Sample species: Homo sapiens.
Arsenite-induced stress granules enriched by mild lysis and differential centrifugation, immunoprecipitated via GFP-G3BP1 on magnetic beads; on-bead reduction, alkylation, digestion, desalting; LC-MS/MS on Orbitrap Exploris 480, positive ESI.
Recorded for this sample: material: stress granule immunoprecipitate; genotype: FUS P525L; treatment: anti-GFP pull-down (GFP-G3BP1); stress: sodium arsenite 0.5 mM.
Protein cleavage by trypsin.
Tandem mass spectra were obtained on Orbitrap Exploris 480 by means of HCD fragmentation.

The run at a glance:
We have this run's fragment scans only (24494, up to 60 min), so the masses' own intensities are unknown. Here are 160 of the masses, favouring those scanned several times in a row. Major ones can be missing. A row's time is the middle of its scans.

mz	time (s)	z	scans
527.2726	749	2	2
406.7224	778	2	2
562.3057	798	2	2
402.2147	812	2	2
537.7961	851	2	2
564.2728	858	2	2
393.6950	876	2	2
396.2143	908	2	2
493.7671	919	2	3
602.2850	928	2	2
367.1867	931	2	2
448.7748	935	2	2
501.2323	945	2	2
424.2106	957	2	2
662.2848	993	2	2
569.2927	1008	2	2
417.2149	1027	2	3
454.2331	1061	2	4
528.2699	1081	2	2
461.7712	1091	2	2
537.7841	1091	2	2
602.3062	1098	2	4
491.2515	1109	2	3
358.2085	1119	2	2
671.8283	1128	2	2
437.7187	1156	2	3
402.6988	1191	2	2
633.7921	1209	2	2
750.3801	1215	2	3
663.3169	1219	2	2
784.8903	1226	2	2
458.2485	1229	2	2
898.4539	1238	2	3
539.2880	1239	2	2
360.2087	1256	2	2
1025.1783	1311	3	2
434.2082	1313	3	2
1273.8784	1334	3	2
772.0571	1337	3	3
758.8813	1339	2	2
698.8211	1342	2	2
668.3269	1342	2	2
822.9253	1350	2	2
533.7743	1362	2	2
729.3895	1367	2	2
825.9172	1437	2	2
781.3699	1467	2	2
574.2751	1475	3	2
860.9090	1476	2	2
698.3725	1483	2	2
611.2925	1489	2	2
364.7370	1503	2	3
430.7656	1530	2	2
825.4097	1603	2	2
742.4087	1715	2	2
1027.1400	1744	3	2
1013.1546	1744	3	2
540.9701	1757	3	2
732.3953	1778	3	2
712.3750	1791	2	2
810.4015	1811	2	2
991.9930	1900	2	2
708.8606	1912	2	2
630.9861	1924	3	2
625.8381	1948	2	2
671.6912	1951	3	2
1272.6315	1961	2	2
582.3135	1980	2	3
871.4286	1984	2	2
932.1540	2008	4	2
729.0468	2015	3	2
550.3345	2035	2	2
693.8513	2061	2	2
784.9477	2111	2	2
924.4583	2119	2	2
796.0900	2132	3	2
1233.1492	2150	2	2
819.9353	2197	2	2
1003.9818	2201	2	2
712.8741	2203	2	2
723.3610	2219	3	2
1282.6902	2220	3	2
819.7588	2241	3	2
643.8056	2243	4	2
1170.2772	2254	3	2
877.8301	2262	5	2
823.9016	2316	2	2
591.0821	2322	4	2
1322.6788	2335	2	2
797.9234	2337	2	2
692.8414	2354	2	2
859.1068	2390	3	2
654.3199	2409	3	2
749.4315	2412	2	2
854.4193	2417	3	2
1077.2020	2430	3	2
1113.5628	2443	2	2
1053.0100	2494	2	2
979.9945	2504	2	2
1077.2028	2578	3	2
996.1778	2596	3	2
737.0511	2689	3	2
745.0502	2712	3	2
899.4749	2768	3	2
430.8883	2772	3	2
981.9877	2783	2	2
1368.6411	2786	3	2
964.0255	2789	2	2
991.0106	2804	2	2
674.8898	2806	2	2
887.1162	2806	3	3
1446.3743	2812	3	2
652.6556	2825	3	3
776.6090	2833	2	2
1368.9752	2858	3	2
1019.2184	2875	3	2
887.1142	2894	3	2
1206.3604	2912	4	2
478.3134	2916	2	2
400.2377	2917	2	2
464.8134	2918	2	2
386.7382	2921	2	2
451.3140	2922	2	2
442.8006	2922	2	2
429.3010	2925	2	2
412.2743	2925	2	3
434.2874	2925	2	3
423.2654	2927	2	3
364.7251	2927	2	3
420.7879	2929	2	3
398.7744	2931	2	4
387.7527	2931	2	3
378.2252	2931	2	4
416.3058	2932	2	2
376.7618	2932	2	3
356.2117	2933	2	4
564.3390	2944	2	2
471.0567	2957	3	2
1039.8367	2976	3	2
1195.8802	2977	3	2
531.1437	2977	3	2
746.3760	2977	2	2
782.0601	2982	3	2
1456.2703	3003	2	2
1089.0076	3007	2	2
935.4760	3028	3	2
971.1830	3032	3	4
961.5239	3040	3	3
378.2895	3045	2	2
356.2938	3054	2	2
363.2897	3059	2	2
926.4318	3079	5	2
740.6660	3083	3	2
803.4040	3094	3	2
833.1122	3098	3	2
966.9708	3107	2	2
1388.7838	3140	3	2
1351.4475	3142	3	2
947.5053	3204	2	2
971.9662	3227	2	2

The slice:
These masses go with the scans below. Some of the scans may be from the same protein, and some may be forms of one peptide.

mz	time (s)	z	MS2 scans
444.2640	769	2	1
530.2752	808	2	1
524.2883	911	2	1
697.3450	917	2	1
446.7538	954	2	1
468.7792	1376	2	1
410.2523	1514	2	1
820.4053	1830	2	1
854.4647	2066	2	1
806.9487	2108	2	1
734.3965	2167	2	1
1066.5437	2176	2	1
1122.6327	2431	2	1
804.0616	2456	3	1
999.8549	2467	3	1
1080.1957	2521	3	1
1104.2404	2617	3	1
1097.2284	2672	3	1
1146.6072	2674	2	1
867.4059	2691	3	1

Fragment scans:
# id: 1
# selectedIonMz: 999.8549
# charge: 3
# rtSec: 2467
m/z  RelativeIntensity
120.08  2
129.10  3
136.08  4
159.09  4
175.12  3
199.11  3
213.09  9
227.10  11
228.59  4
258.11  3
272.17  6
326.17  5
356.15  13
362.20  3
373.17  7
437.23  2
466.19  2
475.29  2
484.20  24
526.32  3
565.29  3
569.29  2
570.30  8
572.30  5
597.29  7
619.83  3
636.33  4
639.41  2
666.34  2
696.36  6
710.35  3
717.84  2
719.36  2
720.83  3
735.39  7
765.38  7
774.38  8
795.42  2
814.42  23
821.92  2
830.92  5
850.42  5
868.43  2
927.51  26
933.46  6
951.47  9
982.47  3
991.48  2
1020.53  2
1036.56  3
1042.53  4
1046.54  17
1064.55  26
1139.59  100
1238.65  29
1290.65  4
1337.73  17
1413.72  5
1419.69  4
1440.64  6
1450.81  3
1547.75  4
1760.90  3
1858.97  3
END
Peak identities: 175.12 [y1] | 272.17 [y2] | 814.42 [y7] | 927.51 [y8] | 1042.53 [y9] | 1139.59 [y10] | 570.30 [y10^2+] | 1238.65 [y11] | 619.83 [y11^2+] | 1337.73 [y12] | 1450.81 [y13] | 437.23 [b3] | 565.29 [b4] | 636.33 [b5] | 735.39 [b6] | 850.42 [b7] | 951.47 [b8] | 1064.55 [b9] | 1290.65 [b11] | 1419.69 [b12] | 710.35 [b12^2+] | 1547.75 [b13] | 774.38 [b13^2+] | 830.92 [b14^2+] | 1858.97 [b16] | 933.46 [b8-H2O] | 1046.54 [b9-H2O] | 572.30 [b10-H2O^2+] | 765.38 [b13-H2O^2+] | 821.92 [b14-H2O^2+] | 1036.56 [a9] | 199.11 [internal PT] | 213.09 [internal PD] | 227.10 [internal PE] | 258.11 [internal EQ] | 326.17 [internal PDL] | 356.15 [internal PEE] | 484.20 [internal PEEQ] | 597.29 [internal PEEQL] | 696.36 [internal PEEQLV] | 159.09 [immonium W]
Proposed sequence: LWHQAVDTLPEEQLVVPDLPTC[+57.0215]ALPR (prob. 0.99)

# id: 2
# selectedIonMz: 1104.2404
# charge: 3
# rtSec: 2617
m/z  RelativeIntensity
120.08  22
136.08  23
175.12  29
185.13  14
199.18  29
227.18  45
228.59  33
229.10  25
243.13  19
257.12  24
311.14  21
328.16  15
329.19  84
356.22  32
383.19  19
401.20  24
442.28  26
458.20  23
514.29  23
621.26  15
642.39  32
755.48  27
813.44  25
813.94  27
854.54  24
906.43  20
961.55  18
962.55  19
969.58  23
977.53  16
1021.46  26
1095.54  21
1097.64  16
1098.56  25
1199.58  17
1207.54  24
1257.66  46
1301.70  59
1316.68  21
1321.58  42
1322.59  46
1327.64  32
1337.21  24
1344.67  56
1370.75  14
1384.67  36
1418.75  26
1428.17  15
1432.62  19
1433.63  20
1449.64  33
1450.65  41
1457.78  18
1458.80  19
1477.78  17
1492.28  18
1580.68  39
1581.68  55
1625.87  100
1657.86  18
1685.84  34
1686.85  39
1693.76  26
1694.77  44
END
Peak identities: 175.12 [y1] | 329.19 [y3] | 442.28 [y4] | 642.39 [y6] | 755.48 [y7] | 854.54 [y8] | 969.58 [y9] | 1097.64 [y10] | 1257.66 [y11] | 1370.75 [y12] | 1457.78 [y13] | 1625.87 [y15] | 813.44 [y15^2+] | 1301.70 [y24^2+] | 1337.21 [y25^2+] | 1418.75 [y26^2+] | 1492.28 [y27^2+] | 257.12 [b3] | 328.16 [b4] | 1344.67 [b13] | 1685.84 [b16] | 311.14 [b4-NH3] | 458.20 [b5-NH3] | 621.26 [b6-NH3] | 1327.64 [b13-NH3] | 1316.68 [a13] | 1657.86 [a16] | 1098.56 [precursor-NH3^3+] | 199.18 [internal LL-CO] | 227.18 [internal LL] | 229.10 [internal PM] | 120.08 [immonium F] | 136.08 [immonium Y] | 813.94 [y15^2+ 13C] | 1458.80 [y13 13C] | 1686.85 [b16 13C]
Proposed sequence: QGAAFYAPGREPVPMLPASLC[+57.0215]QDVLSLLPGR (prob. 0.99)
Another precursor seems to contribute: LASEILMQNWDAAMEDLTR/2 at m/z 1104.03, with 185.13 [b2] | 401.20 [b4] | 514.29 [b5] | 906.43 [y8] | 1021.46 [y9] | 1207.54 [y10] | 1321.58 [y11] | 1449.64 [y12] | 1580.68 [y13] | 1693.76 [y14]

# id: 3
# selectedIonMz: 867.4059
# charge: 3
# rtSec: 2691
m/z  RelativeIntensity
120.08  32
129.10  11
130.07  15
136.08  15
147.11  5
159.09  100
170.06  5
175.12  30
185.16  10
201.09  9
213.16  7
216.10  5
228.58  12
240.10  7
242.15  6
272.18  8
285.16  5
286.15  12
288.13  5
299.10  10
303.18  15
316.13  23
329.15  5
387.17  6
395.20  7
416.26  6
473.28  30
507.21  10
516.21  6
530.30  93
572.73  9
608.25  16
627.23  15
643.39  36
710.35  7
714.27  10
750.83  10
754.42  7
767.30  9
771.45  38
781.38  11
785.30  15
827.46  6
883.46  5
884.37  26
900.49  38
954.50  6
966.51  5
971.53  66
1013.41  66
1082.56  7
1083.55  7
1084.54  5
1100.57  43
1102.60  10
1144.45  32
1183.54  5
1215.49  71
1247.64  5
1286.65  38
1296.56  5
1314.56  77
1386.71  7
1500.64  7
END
Peak identities: 175.12 [y1] | 303.18 [y2] | 416.26 [y3] | 473.28 [y4] | 530.30 [y5] | 643.39 [y6] | 771.45 [y7] | 900.49 [y8] | 971.53 [y9] | 1100.57 [y10] | 1286.65 [y11] | 627.23 [b5] | 714.27 [b6] | 785.30 [b7] | 884.37 [b8] | 1013.41 [b9] | 507.21 [b9^2+] | 1144.45 [b10] | 572.73 [b10^2+] | 1215.49 [b11] | 608.25 [b11^2+] | 1314.56 [b12] | 1500.64 [b13] | 750.83 [b13^2+] | 286.15 [y2-NH3] | 754.42 [y7-NH3] | 883.46 [y8-NH3] | 954.50 [y9-NH3] | 1082.56 [y10-H2O] | 1083.55 [y10-NH3] | 767.30 [b7-H2O] | 1296.56 [b12-H2O] | 201.09 [internal EA] | 242.15 [internal QL] | 288.13 [internal WE-CO] | 316.13 [internal WE] | 329.15 [internal AEQ] | 387.17 [internal WEA] | 395.20 [internal HSAV] | 516.21 [internal WEAE] | 120.08 [immonium F] | 159.09 [immonium W]
Proposed sequence: C[+57.0215]Q[-17.0265]FAHSAVEMAVWEAEQLGGLQR (prob. 0.70)

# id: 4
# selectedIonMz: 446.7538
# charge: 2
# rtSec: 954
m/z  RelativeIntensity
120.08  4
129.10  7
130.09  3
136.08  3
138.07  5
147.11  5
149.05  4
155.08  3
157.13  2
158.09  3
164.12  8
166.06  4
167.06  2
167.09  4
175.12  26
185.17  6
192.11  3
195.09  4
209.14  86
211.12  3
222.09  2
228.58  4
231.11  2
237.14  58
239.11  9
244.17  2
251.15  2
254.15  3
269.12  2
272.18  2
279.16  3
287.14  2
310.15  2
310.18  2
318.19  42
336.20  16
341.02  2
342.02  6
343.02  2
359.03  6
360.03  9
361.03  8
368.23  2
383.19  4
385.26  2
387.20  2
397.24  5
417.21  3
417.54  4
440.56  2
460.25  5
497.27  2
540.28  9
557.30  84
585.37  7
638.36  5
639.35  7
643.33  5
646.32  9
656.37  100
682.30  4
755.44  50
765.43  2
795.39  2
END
Peak identities: 175.12 [y1] | 460.25 [y4] | 557.30 [y5] | 279.16 [y5^2+] | 656.37 [y6] | 755.44 [y7] | 237.14 [b2] | 336.20 [b3] | 158.09 [y1-NH3] | 287.14 [y2-NH3] | 540.28 [y5-NH3] | 638.36 [y6-H2O] | 639.35 [y6-NH3] | 318.19 [b3-H2O] | 209.14 [a2] | 155.08 [internal PG] | 254.15 [internal VPG] | 383.19 [internal PGVE]
Proposed sequence: HVVPGVER (prob. 0.99)

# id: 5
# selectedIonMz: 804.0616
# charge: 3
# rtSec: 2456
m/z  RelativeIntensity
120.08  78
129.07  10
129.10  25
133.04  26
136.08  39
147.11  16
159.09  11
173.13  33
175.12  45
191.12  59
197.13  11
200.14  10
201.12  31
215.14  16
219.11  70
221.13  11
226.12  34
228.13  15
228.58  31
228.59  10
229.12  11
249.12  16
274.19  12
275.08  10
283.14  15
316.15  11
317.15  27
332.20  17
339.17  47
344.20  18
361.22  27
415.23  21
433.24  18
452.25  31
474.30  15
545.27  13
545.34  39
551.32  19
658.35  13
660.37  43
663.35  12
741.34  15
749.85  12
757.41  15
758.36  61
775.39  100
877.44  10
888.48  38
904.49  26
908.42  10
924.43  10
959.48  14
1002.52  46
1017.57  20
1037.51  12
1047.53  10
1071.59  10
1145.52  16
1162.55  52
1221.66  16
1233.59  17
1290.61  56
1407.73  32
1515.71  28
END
Peak identities: 175.12 [y1] | 274.19 [y2] | 361.22 [y3] | 474.30 [y4] | 545.34 [y5] | 660.37 [y6] | 775.39 [y7] | 888.48 [y8] | 1002.52 [y9] | 1162.55 [y10] | 1233.59 [y11] | 1290.61 [y12] | 1515.71 [y14] | 758.36 [y14^2+] | 219.11 [b2] | 332.20 [b3] | 433.24 [b4] | 344.20 [y3-NH3] | 1145.52 [y10-NH3] | 749.85 [y14-NH3^2+] | 415.23 [b4-H2O] | 663.35 [b6-H2O] | 877.44 [b8-H2O] | 191.12 [a2] | 129.07 [internal GA] | 197.13 [internal LT-H2O] | 200.14 [internal NL-CO] | 215.14 [internal LT] | 221.13 [internal TF-CO] | 226.12 [internal PQ] | 228.13 [internal NL] | 229.12 [internal LD] | 249.12 [internal TF] | 275.08 [internal C[+57.0215]N] | 283.14 [internal PQG] | 316.15 [internal TVD] | 120.08 [immonium F] | 133.04 [immonium C(cam)]
Proposed sequence: AFLTFTVDPQGAC[+57.0215]NLDDALSVR (prob. 0.99)
Another precursor seems to contribute: TVGEGFLFVLSDAPR/2 at m/z 804.42, with 201.12 [b2] | 545.27 [y5] | 658.35 [y6] | 904.49 [y8] | 1017.57 [y9] | 1221.66 [y11] | 1407.73 [y13]

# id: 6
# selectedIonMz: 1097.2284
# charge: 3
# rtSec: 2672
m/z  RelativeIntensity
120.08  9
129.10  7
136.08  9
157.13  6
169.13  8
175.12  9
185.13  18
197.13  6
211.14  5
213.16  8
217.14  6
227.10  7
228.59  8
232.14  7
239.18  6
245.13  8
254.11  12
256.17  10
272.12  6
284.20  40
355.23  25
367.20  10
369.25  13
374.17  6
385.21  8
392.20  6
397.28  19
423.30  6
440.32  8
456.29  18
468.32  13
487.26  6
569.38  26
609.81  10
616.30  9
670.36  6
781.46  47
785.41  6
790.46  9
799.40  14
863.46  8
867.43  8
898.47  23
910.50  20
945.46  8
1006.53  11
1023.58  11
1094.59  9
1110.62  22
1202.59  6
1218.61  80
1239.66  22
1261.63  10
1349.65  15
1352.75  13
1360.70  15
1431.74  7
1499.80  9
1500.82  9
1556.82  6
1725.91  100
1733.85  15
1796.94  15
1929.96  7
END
Peak identities: 175.12 [y1] | 232.14 [y2] | 790.46 [y7] | 1006.53 [y9] | 1218.61 [y11] | 609.81 [y11^2+] | 1349.65 [y12] | 1733.85 [y16] | 867.43 [y16^2+] | 1929.96 [y18] | 245.13 [b2] | 392.20 [b3] | 785.41 [b8] | 1261.63 [b12] | 1360.70 [b13] | 1556.82 [b15] | 217.14 [a2] | 254.11 [internal PSS-H2O] | 272.12 [internal PSS] | 284.20 [internal LLG] | 385.21 [internal PSSL] | 120.08 [immonium F] | 136.08 [immonium Y]
Proposed sequence: MLFAPPGALYAEVPVPSSLMPDTDQGFLLGR (prob. 0.90)

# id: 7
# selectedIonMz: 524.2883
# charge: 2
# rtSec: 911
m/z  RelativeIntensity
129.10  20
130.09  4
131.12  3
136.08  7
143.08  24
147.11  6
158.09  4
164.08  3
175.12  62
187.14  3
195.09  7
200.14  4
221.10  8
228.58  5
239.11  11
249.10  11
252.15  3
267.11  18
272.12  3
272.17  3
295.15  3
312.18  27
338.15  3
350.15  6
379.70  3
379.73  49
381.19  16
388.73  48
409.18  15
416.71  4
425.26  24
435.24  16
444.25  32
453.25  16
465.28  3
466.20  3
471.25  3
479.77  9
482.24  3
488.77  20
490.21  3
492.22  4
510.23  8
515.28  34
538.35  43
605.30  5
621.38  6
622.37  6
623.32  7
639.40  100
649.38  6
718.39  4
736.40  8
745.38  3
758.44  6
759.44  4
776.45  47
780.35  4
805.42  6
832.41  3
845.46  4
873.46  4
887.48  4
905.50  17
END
Peak identities: 175.12 [y1] | 312.18 [y2] | 425.26 [y3] | 538.35 [y4] | 639.40 [y5] | 776.45 [y6] | 388.73 [y6^2+] | 905.50 [y7] | 453.25 [y7^2+] | 488.77 [y8^2+] | 143.08 [b2] | 272.12 [b3] | 409.18 [b4] | 510.23 [b5] | 623.32 [b6] | 736.40 [b7] | 873.46 [b8] | 158.09 [y1-NH3] | 295.15 [y2-NH3] | 621.38 [y5-H2O] | 622.37 [y5-NH3] | 758.44 [y6-H2O] | 379.73 [y6-H2O^2+] | 887.48 [y7-H2O] | 444.25 [y7-H2O^2+] | 479.77 [y8-H2O^2+] | 492.22 [b5-H2O] | 605.30 [b6-H2O] | 718.39 [b7-H2O] | 381.19 [a4] | 482.24 [a5] | 845.46 [a8] | 515.28 [precursor-H2O^2+] | 221.10 [internal HT-H2O] | 239.11 [internal HT] | 249.10 [internal EH-H2O] | 267.11 [internal EH] | 338.15 [internal AEH] | 465.28 [internal HTLL]
Proposed sequence: AAEHTLLHR (prob. 0.99)

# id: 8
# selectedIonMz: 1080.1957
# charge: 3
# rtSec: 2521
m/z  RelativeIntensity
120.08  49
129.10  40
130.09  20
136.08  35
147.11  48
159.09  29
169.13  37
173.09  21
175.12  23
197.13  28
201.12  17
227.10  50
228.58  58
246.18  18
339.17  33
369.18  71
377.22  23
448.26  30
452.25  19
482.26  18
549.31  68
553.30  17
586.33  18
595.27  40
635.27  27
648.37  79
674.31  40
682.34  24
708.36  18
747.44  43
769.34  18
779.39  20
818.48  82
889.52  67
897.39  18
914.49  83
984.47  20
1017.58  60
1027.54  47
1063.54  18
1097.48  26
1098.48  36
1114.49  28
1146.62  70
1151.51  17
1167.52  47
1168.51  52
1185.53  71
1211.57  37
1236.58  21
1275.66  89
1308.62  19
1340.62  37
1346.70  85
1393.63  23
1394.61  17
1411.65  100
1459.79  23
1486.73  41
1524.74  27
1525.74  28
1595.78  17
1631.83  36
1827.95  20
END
Peak identities: 147.11 [y1] | 246.18 [y2] | 377.22 [y3] | 448.26 [y4] | 549.31 [y5] | 648.37 [y6] | 747.44 [y7] | 818.48 [y8] | 889.52 [y9] | 1017.58 [y10] | 1146.62 [y11] | 1275.66 [y12] | 1346.70 [y13] | 1459.79 [y14] | 1631.83 [y16] | 1827.95 [y18] | 914.49 [y18^2+] | 1027.54 [y20^2+] | 1114.49 [b12] | 1185.53 [b13] | 129.10 [y1-H2O] | 130.09 [y1-NH3] | 779.39 [y15-NH3^2+] | 897.39 [b10-NH3] | 1167.52 [b13-H2O] | 1168.51 [b13-NH3] | 169.13 [internal PV-CO] | 197.13 [internal PV] | 201.12 [internal VT] | 227.10 [internal PE] | 369.18 [internal EAAP] | 482.26 [internal PVGDL] | 553.30 [internal PVGDLA] | 595.27 [internal PEPVGD] | 159.09 [immonium W]
Proposed sequence: GTQAGAAGNWEAAPEPVGDLAEEQAAVVTAMVK (prob. 0.99)
Another precursor seems to contribute: TAFDEAIAELDTLNEESYK/2 at m/z 1080.00, with 173.09 [b2] | 635.27 [b6] | 769.34 [y6] | 1340.62 [y11] | 1411.65 [y12] | 1524.74 [y13] | 1595.78 [y14]

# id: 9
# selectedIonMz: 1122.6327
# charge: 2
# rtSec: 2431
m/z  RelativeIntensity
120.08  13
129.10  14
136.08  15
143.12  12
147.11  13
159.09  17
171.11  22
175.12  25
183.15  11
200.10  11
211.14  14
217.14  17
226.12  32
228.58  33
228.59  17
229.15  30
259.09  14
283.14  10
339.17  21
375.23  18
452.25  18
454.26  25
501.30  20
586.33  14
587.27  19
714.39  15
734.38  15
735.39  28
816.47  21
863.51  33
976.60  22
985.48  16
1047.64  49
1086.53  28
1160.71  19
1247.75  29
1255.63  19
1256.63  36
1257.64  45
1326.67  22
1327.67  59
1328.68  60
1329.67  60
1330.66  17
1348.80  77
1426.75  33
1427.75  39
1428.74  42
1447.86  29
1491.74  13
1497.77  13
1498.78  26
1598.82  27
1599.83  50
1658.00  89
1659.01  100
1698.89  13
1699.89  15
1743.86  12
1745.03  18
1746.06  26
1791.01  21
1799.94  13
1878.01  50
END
Peak identities: 229.15 [y2] | 454.26 [y4] | 863.51 [y8] | 976.60 [y9] | 1047.64 [y10] | 1160.71 [y11] | 1247.75 [y12] | 1348.80 [y13] | 1447.86 [y14] | 1658.00 [y16] | 1745.03 [y17] | 171.11 [b2] | 587.27 [b6] | 1791.01 [b18] | 211.14 [y2-H2O] | 143.12 [a2] | 1659.01 [y16 13C]
Proposed sequence: GLEEASPLVTSIALGRPVPQPL (prob. 0.99)

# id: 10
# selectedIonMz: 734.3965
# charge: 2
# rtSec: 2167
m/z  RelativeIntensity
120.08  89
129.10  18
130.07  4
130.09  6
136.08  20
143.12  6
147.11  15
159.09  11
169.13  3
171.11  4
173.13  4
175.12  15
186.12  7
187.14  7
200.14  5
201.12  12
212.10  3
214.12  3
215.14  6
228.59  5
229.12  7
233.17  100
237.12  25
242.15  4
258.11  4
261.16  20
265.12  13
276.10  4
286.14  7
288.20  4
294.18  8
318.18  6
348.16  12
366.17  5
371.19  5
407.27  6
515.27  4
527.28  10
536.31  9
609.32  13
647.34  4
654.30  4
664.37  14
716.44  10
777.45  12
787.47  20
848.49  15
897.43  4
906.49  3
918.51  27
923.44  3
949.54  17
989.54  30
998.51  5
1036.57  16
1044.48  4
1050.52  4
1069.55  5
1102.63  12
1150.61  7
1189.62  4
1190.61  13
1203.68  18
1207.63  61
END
Peak identities: 175.12 [y1] | 288.20 [y2] | 716.44 [y6] | 787.47 [y7] | 918.51 [y8] | 989.54 [y9] | 1102.63 [y10] | 1203.68 [y11] | 265.12 [b2] | 366.17 [b3] | 348.16 [b3-H2O] | 237.12 [a2] | 136.08 [immonium Y]
Proposed sequence: TYTLAMASLEVIR (prob. 0.99)

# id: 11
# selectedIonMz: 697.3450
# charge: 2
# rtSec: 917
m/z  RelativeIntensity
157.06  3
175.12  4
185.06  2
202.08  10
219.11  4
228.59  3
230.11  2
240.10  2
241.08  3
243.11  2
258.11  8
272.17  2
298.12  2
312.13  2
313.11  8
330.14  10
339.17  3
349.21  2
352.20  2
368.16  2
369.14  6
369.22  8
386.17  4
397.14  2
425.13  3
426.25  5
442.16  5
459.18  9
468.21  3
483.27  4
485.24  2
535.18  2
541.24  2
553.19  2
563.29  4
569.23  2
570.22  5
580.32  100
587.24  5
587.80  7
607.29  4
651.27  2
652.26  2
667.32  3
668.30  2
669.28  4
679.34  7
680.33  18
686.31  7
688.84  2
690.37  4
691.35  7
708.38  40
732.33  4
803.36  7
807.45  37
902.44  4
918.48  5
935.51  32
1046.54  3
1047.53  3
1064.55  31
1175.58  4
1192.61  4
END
Peak identities: 175.12 [y1] | 272.17 [y2] | 369.22 [y3] | 426.25 [y4] | 483.27 [y5] | 580.32 [y6] | 708.38 [y7] | 807.45 [y8] | 935.51 [y9] | 1064.55 [y10] | 1192.61 [y11] | 202.08 [b2] | 330.14 [b3] | 459.18 [b4] | 587.24 [b5] | 686.31 [b6] | 352.20 [y3-NH3] | 563.29 [y6-NH3] | 691.35 [y7-NH3] | 918.48 [y9-NH3] | 1046.54 [y10-H2O] | 1047.53 [y10-NH3] | 1175.58 [y11-NH3] | 587.80 [y11-H2O^2+] | 185.06 [b2-NH3] | 312.13 [b3-H2O] | 313.11 [b3-NH3] | 442.16 [b4-NH3] | 569.23 [b5-H2O] | 570.22 [b5-NH3] | 668.30 [b6-H2O] | 669.28 [b6-NH3] | 688.84 [precursor-NH3^2+] | 230.11 [internal QE-CO] | 240.10 [internal QE-H2O] | 243.11 [internal NQ] | 258.11 [internal QE] | 368.16 [internal QEQ-H2O] | 386.17 [internal QEQ] | 485.24 [internal QEQV]
Proposed sequence: SNQEQVQPGGPPR (prob. 0.99)

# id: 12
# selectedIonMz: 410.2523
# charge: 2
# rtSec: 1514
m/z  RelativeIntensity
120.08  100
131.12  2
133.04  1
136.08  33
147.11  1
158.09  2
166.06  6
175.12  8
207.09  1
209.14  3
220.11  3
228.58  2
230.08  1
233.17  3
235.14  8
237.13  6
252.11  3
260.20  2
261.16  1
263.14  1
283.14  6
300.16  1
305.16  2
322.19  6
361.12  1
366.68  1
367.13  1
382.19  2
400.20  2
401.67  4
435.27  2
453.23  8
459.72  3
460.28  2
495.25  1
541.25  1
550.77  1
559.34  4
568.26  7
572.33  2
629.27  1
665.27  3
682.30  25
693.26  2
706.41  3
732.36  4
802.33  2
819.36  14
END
Peak identities: 147.11 [y1] | 260.20 [y2] | 460.28 [y4] | 559.34 [y5] | 706.41 [y6] | 261.16 [b2] | 233.17 [a2] | 300.16 [internal VAE] | 120.08 [immonium F]
Proposed sequence: IFVAELK (prob. 0.95)
Another precursor seems to contribute: FYVHNDMFR/3 at m/z 410.19, with 175.12 [y1] | 322.19 [y2] | 453.23 [y3] | 568.26 [y4] | 682.30 [y5] | 819.36 [y6]

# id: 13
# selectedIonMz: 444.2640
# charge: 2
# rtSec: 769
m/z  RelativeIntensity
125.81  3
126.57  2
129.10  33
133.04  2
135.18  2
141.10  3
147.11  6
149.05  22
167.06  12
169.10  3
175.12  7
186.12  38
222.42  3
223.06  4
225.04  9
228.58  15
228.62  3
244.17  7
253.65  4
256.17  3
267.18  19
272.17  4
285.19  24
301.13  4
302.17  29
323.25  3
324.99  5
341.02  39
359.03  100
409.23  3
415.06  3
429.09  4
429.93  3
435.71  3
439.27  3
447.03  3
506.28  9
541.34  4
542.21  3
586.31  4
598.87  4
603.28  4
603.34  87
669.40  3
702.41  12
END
Peak identities: 175.12 [y1] | 272.17 [y2] | 409.23 [y3] | 506.28 [y4] | 253.65 [y4^2+] | 603.34 [y5] | 302.17 [y5^2+] | 702.41 [y6] | 186.12 [b2] | 285.19 [b3] | 586.31 [y5-NH3] | 169.10 [b2-NH3] | 267.18 [b3-H2O]
Proposed sequence: GKVPPHPR (prob. 0.99)

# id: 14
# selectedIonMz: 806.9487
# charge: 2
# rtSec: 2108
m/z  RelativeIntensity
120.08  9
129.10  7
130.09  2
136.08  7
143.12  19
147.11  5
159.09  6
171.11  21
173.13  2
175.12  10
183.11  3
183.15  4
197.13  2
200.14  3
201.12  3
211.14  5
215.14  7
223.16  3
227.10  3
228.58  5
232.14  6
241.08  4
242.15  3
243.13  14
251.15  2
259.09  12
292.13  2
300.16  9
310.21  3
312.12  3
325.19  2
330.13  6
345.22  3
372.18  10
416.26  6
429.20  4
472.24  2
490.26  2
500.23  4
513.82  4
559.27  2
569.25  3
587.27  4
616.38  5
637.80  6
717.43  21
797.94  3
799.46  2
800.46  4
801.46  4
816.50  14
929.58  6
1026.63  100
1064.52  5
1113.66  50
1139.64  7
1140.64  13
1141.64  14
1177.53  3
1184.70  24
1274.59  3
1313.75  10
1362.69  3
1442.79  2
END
Against scan 9, the neutral mass is about 631.37 Da lighter. Shared peaks include scan 9's b2 and b6. Shifted by that mass: that scan's y8 to 232.14 (y2 here), y9 to 345.22 (y3 here), y10 to 416.26 (y4 here), y12 to 616.38 (y6 here), y13 to 717.43 (y7 here).
Peak identities: 175.12 [y1] | 232.14 [y2] | 345.22 [y3] | 416.26 [y4] | 616.38 [y6] | 717.43 [y7] | 816.50 [y8] | 929.58 [y9] | 1026.63 [y10] | 513.82 [y10^2+] | 1113.66 [y11] | 1184.70 [y12] | 1313.75 [y13] | 1442.79 [y14] | 171.11 [b2] | 300.16 [b3] | 429.20 [b4] | 500.23 [b5] | 587.27 [b6] | 569.25 [b6-H2O] | 143.12 [a2] | 472.24 [a5] | 559.27 [a6] | 797.94 [precursor-H2O^2+] | 173.13 [internal VT-CO] | 183.11 [internal VT-H2O] | 183.15 [internal PL-CO] | 201.12 [internal VT] | 211.14 [internal PL] | 215.14 [internal LE-CO] | 241.08 [internal EE-H2O] | 242.15 [internal ALG] | 243.13 [internal LE] | 259.09 [internal EE] | 310.21 [internal PLV] | 312.12 [internal EEA-H2O] | 330.13 [internal EEA] | 372.18 [internal LEE]
Proposed sequence: GLEEASPLVTSIALGR (prob. 0.99)

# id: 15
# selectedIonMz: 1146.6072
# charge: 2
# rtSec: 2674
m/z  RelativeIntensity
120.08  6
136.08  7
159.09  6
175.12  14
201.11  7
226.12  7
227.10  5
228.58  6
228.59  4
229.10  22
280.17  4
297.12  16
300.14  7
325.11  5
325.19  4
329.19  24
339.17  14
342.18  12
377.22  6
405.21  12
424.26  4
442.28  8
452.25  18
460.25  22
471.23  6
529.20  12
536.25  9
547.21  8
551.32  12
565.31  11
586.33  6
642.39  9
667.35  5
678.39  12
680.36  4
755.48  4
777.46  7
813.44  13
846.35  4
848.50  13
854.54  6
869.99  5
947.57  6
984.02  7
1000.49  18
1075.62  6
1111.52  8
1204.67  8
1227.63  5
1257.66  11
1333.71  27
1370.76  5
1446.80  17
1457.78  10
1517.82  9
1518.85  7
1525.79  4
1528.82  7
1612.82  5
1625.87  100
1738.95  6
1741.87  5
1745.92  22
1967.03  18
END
Against scan 2, the neutral mass is about 1018.50 Da lighter. The peaks in common include scan 2's y6, y7, y8, y11, y12, y13, y15 and y15^2+. Shifted by that mass: that scan's b16 to 667.35 (b6 here).
Peak identities: 175.12 [y1] | 329.19 [y3] | 442.28 [y4] | 642.39 [y6] | 755.48 [y7] | 854.54 [y8] | 1257.66 [y11] | 1370.76 [y12] | 1457.78 [y13] | 1528.82 [y14] | 1625.87 [y15] | 813.44 [y15^2+] | 1738.95 [y16] | 869.99 [y16^2+] | 1967.03 [y18] | 984.02 [y18^2+] | 227.10 [b2] | 667.35 [b6] | 405.21 [b4-H2O] | 536.25 [b5-H2O] | 342.18 [internal PML]
Proposed sequence: EPVPMLPASLC[+57.0215]QDVLSLLPGR (prob. 0.99)

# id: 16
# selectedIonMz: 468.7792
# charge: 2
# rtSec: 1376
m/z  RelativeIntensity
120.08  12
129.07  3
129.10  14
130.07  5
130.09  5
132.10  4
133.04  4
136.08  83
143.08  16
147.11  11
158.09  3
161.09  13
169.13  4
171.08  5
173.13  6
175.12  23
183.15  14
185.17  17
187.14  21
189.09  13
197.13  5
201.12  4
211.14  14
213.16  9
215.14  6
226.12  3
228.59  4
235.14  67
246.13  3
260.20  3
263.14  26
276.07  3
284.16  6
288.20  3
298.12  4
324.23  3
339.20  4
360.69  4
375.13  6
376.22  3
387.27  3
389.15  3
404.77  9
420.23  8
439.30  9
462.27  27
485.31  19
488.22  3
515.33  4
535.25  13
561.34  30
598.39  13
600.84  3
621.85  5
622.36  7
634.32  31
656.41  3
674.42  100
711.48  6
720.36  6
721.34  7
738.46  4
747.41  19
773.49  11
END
Peak identities: 175.12 [y1] | 462.27 [y4] | 561.34 [y5] | 674.42 [y6] | 773.49 [y7] | 263.14 [b2] | 376.22 [b3] | 158.09 [y1-NH3] | 656.41 [y6-H2O] | 235.14 [a2] | 161.09 [internal ST-CO] | 171.08 [internal ST-H2O] | 173.13 [internal TV-CO] | 185.17 [internal VL-CO] | 189.09 [internal ST] | 201.12 [internal TV] | 213.16 [internal VL] | 136.08 [immonium Y]
Proposed sequence: YVLVSTVR (prob. 0.99)

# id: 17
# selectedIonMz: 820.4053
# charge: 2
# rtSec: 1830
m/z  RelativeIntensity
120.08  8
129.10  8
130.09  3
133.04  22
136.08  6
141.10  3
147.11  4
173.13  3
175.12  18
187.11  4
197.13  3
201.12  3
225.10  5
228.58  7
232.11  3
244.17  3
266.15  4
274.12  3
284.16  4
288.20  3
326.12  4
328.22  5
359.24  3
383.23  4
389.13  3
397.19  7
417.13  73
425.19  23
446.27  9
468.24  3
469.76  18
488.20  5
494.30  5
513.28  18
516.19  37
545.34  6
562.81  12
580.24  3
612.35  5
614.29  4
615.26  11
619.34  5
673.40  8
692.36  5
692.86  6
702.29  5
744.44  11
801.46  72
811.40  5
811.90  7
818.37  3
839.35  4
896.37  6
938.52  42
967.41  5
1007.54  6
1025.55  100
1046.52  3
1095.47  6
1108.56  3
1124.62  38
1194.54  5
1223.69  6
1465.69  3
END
Peak identities: 175.12 [y1] | 288.20 [y2] | 359.24 [y3] | 446.27 [y4] | 545.34 [y5] | 673.40 [y6] | 744.44 [y7] | 801.46 [y8] | 938.52 [y9] | 469.76 [y9^2+] | 1025.55 [y10] | 513.28 [y10^2+] | 1124.62 [y11] | 562.81 [y11^2+] | 1223.69 [y12] | 612.35 [y12^2+] | 692.36 [y13^2+] | 417.13 [b3] | 516.19 [b4] | 615.26 [b5] | 702.29 [b6] | 839.35 [b7] | 896.37 [b8] | 967.41 [b9] | 1095.47 [b10] | 1194.54 [b11] | 1465.69 [b14] | 1007.54 [y10-H2O] | 389.13 [a3] | 488.20 [a4] | 811.40 [precursor-H2O^2+] | 187.11 [internal VS] | 225.10 [internal SH] | 274.12 [internal IC[+57.0215]] | 133.04 [immonium C(cam)] | 692.86 [y13^2+ 13C] | 811.90 [precursor-H2O^2+ 13C]
Proposed sequence: C[+39.9949]IC[+57.0215]VVSHGAQVSALR (prob. 0.75)

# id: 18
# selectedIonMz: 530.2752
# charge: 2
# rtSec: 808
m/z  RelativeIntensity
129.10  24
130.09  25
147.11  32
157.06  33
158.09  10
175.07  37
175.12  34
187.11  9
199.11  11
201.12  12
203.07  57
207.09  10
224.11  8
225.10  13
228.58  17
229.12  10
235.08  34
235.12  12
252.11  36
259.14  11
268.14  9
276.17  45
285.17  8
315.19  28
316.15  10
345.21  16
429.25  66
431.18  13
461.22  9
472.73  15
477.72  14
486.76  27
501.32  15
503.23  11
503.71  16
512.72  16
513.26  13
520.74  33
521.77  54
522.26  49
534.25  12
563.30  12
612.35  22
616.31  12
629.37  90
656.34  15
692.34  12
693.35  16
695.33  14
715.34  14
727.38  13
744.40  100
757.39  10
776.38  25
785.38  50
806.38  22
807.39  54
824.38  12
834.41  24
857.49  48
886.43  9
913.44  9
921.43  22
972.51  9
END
Peak identities: 147.11 [y1] | 345.21 [y3] | 501.32 [y4] | 629.37 [y5] | 315.19 [y5^2+] | 744.40 [y6] | 857.49 [y7] | 429.25 [y7^2+] | 972.51 [y8] | 486.76 [y8^2+] | 203.07 [b2] | 316.15 [b3] | 431.18 [b4] | 715.34 [b6] | 913.44 [b8] | 129.10 [y1-H2O] | 130.09 [y1-NH3] | 612.35 [y5-NH3] | 727.38 [y6-NH3] | 175.07 [a2] | 199.11 [internal PT] | 201.12 [internal DL-CO] | 229.12 [internal DL] | 285.17 [internal QR]
Proposed sequence: SDLDQRPTK (prob. 0.99)

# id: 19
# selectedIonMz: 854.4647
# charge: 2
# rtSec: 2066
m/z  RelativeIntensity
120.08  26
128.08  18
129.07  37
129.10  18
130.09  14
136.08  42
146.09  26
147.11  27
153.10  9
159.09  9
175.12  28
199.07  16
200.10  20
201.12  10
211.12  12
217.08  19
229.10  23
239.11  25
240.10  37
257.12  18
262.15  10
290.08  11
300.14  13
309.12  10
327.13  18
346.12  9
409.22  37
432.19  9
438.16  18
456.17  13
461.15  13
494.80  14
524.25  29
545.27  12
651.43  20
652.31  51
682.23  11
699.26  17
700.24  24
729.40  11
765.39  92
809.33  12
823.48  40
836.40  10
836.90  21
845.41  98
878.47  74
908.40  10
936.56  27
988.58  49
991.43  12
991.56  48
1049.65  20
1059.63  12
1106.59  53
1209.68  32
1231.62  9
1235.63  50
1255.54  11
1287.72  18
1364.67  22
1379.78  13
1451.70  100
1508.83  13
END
Peak identities: 175.12 [y1] | 651.43 [y5] | 823.48 [y7] | 936.56 [y8] | 1049.65 [y9] | 1209.68 [y10] | 1379.78 [y12] | 1508.83 [y13] | 200.10 [b2]
Proposed sequence: AQEGLC[+57.0215]LIGDHLLLR (prob. 0.90)

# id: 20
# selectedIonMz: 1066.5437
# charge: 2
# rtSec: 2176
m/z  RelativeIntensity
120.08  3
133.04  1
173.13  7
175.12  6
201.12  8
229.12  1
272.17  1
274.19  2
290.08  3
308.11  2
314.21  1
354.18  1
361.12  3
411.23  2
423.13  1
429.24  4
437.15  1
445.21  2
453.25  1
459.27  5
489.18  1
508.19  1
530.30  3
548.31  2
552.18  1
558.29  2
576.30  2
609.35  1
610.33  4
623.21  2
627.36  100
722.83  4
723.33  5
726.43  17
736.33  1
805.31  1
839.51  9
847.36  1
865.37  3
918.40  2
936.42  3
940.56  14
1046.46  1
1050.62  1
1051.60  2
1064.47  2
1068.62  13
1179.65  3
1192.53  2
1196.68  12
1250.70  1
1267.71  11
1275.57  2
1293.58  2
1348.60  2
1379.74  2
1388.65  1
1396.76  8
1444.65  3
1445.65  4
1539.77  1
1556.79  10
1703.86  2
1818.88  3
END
Peak identities: 175.12 [y1] | 274.19 [y2] | 459.27 [y4] | 530.30 [y5] | 627.36 [y6] | 726.43 [y7] | 839.51 [y8] | 940.56 [y9] | 1068.62 [y10] | 1196.68 [y11] | 1267.71 [y12] | 1396.76 [y13] | 1556.79 [y14] | 1703.86 [y15] | 1818.88 [y16] | 201.12 [b2] | 314.21 [b3] | 429.24 [b4] | 576.30 [b5] | 736.33 [b6] | 865.37 [b7] | 936.42 [b8] | 1064.47 [b9] | 1192.53 [b10] | 1293.58 [b11] | 610.33 [y6-NH3] | 1051.60 [y10-NH3] | 1179.65 [y11-NH3] | 1379.74 [y13-NH3] | 1539.77 [y14-NH3] | 411.23 [b4-H2O] | 558.29 [b5-H2O] | 847.36 [b7-H2O] | 918.40 [b8-H2O] | 1046.46 [b9-H2O] | 1275.57 [b11-H2O] | 1388.65 [b12-H2O] | 173.13 [a2] | 548.31 [a5] | 229.12 [internal LD] | 290.08 [internal C[+57.0215]E] | 308.11 [internal FC[+57.0215]] | 354.18 [internal PAGQ] | 361.12 [internal C[+57.0215]EA] | 423.13 [internal DFC[+57.0215]] | 437.15 [internal FC[+57.0215]E] | 453.25 [internal PAGQV] | 489.18 [internal C[+57.0215]EAQ] | 508.19 [internal FC[+57.0215]EA] | 552.18 [internal DFC[+57.0215]E] | 120.08 [immonium F] | 133.04 [immonium C(cam)]
Proposed sequence: SLLDFC[+57.0215]EAQQTLVPAGQVR (prob. 0.99)

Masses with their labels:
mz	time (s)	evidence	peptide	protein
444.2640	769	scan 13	GKVPPHPR	HELZ2
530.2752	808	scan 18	SDLDQRPTK	HELZ2
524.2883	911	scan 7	AAEHTLLHR	HELZ2
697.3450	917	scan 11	SNQEQVQPGGPPR	HELZ2
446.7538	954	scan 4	HVVPGVER	HELZ2
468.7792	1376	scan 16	YVLVSTVR	HELZ2
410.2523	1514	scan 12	IFVAELK	HELZ2
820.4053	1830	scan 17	C[+39.9949]IC[+57.0215]VVSHGAQVSALR (uncertain)	HELZ2, if the peptide is right
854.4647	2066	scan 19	AQEGLC[+57.0215]LIGDHLLLR	HELZ2
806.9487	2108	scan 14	GLEEASPLVTSIALGR	HELZ2
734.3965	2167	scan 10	TYTLAMASLEVIR	HELZ2
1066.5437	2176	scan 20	SLLDFC[+57.0215]EAQQTLVPAGQVR	HELZ2
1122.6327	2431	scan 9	GLEEASPLVTSIALGRPVPQPL	HELZ2
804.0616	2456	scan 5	AFLTFTVDPQGAC[+57.0215]NLDDALSVR	HELZ2
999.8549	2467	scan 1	LWHQAVDTLPEEQLVVPDLPTC[+57.0215]ALPR	HELZ2
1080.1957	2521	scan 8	GTQAGAAGNWEAAPEPVGDLAEEQAAVVTAMVK	HELZ2
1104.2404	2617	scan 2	QGAAFYAPGREPVPMLPASLC[+57.0215]QDVLSLLPGR	HELZ2
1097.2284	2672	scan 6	MLFAPPGALYAEVPVPSSLMPDTDQGFLLGR	HELZ2
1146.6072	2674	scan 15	EPVPMLPASLC[+57.0215]QDVLSLLPGR	HELZ2
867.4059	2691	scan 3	C[+57.0215]Q[-17.0265]FAHSAVEMAVWEAEQLGGLQR (uncertain)	HELZ2, if the peptide is right

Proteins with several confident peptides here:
- Scans 1, 2, 4, 5, 6, 7, 8, 9, 10, 11, 12, 13, 14, 15, 16, 18, 19 and 20: 18 peptides of 3'-5' exoribonuclease HELZ2 (HELZ2, Q9BYK8). These scans cover residues 547-554, 630-660, 727-752, 798-810, 958-966, 1016-1023, 1212-1244, 1473-1479, 1586-1607, 1639-1669, 2356-2377, 2441-2453, 2805-2812, 2817-2825, 2848-2862 and 2869-2887 of its 2896 residues. Scans 3 and 17 may belong here too.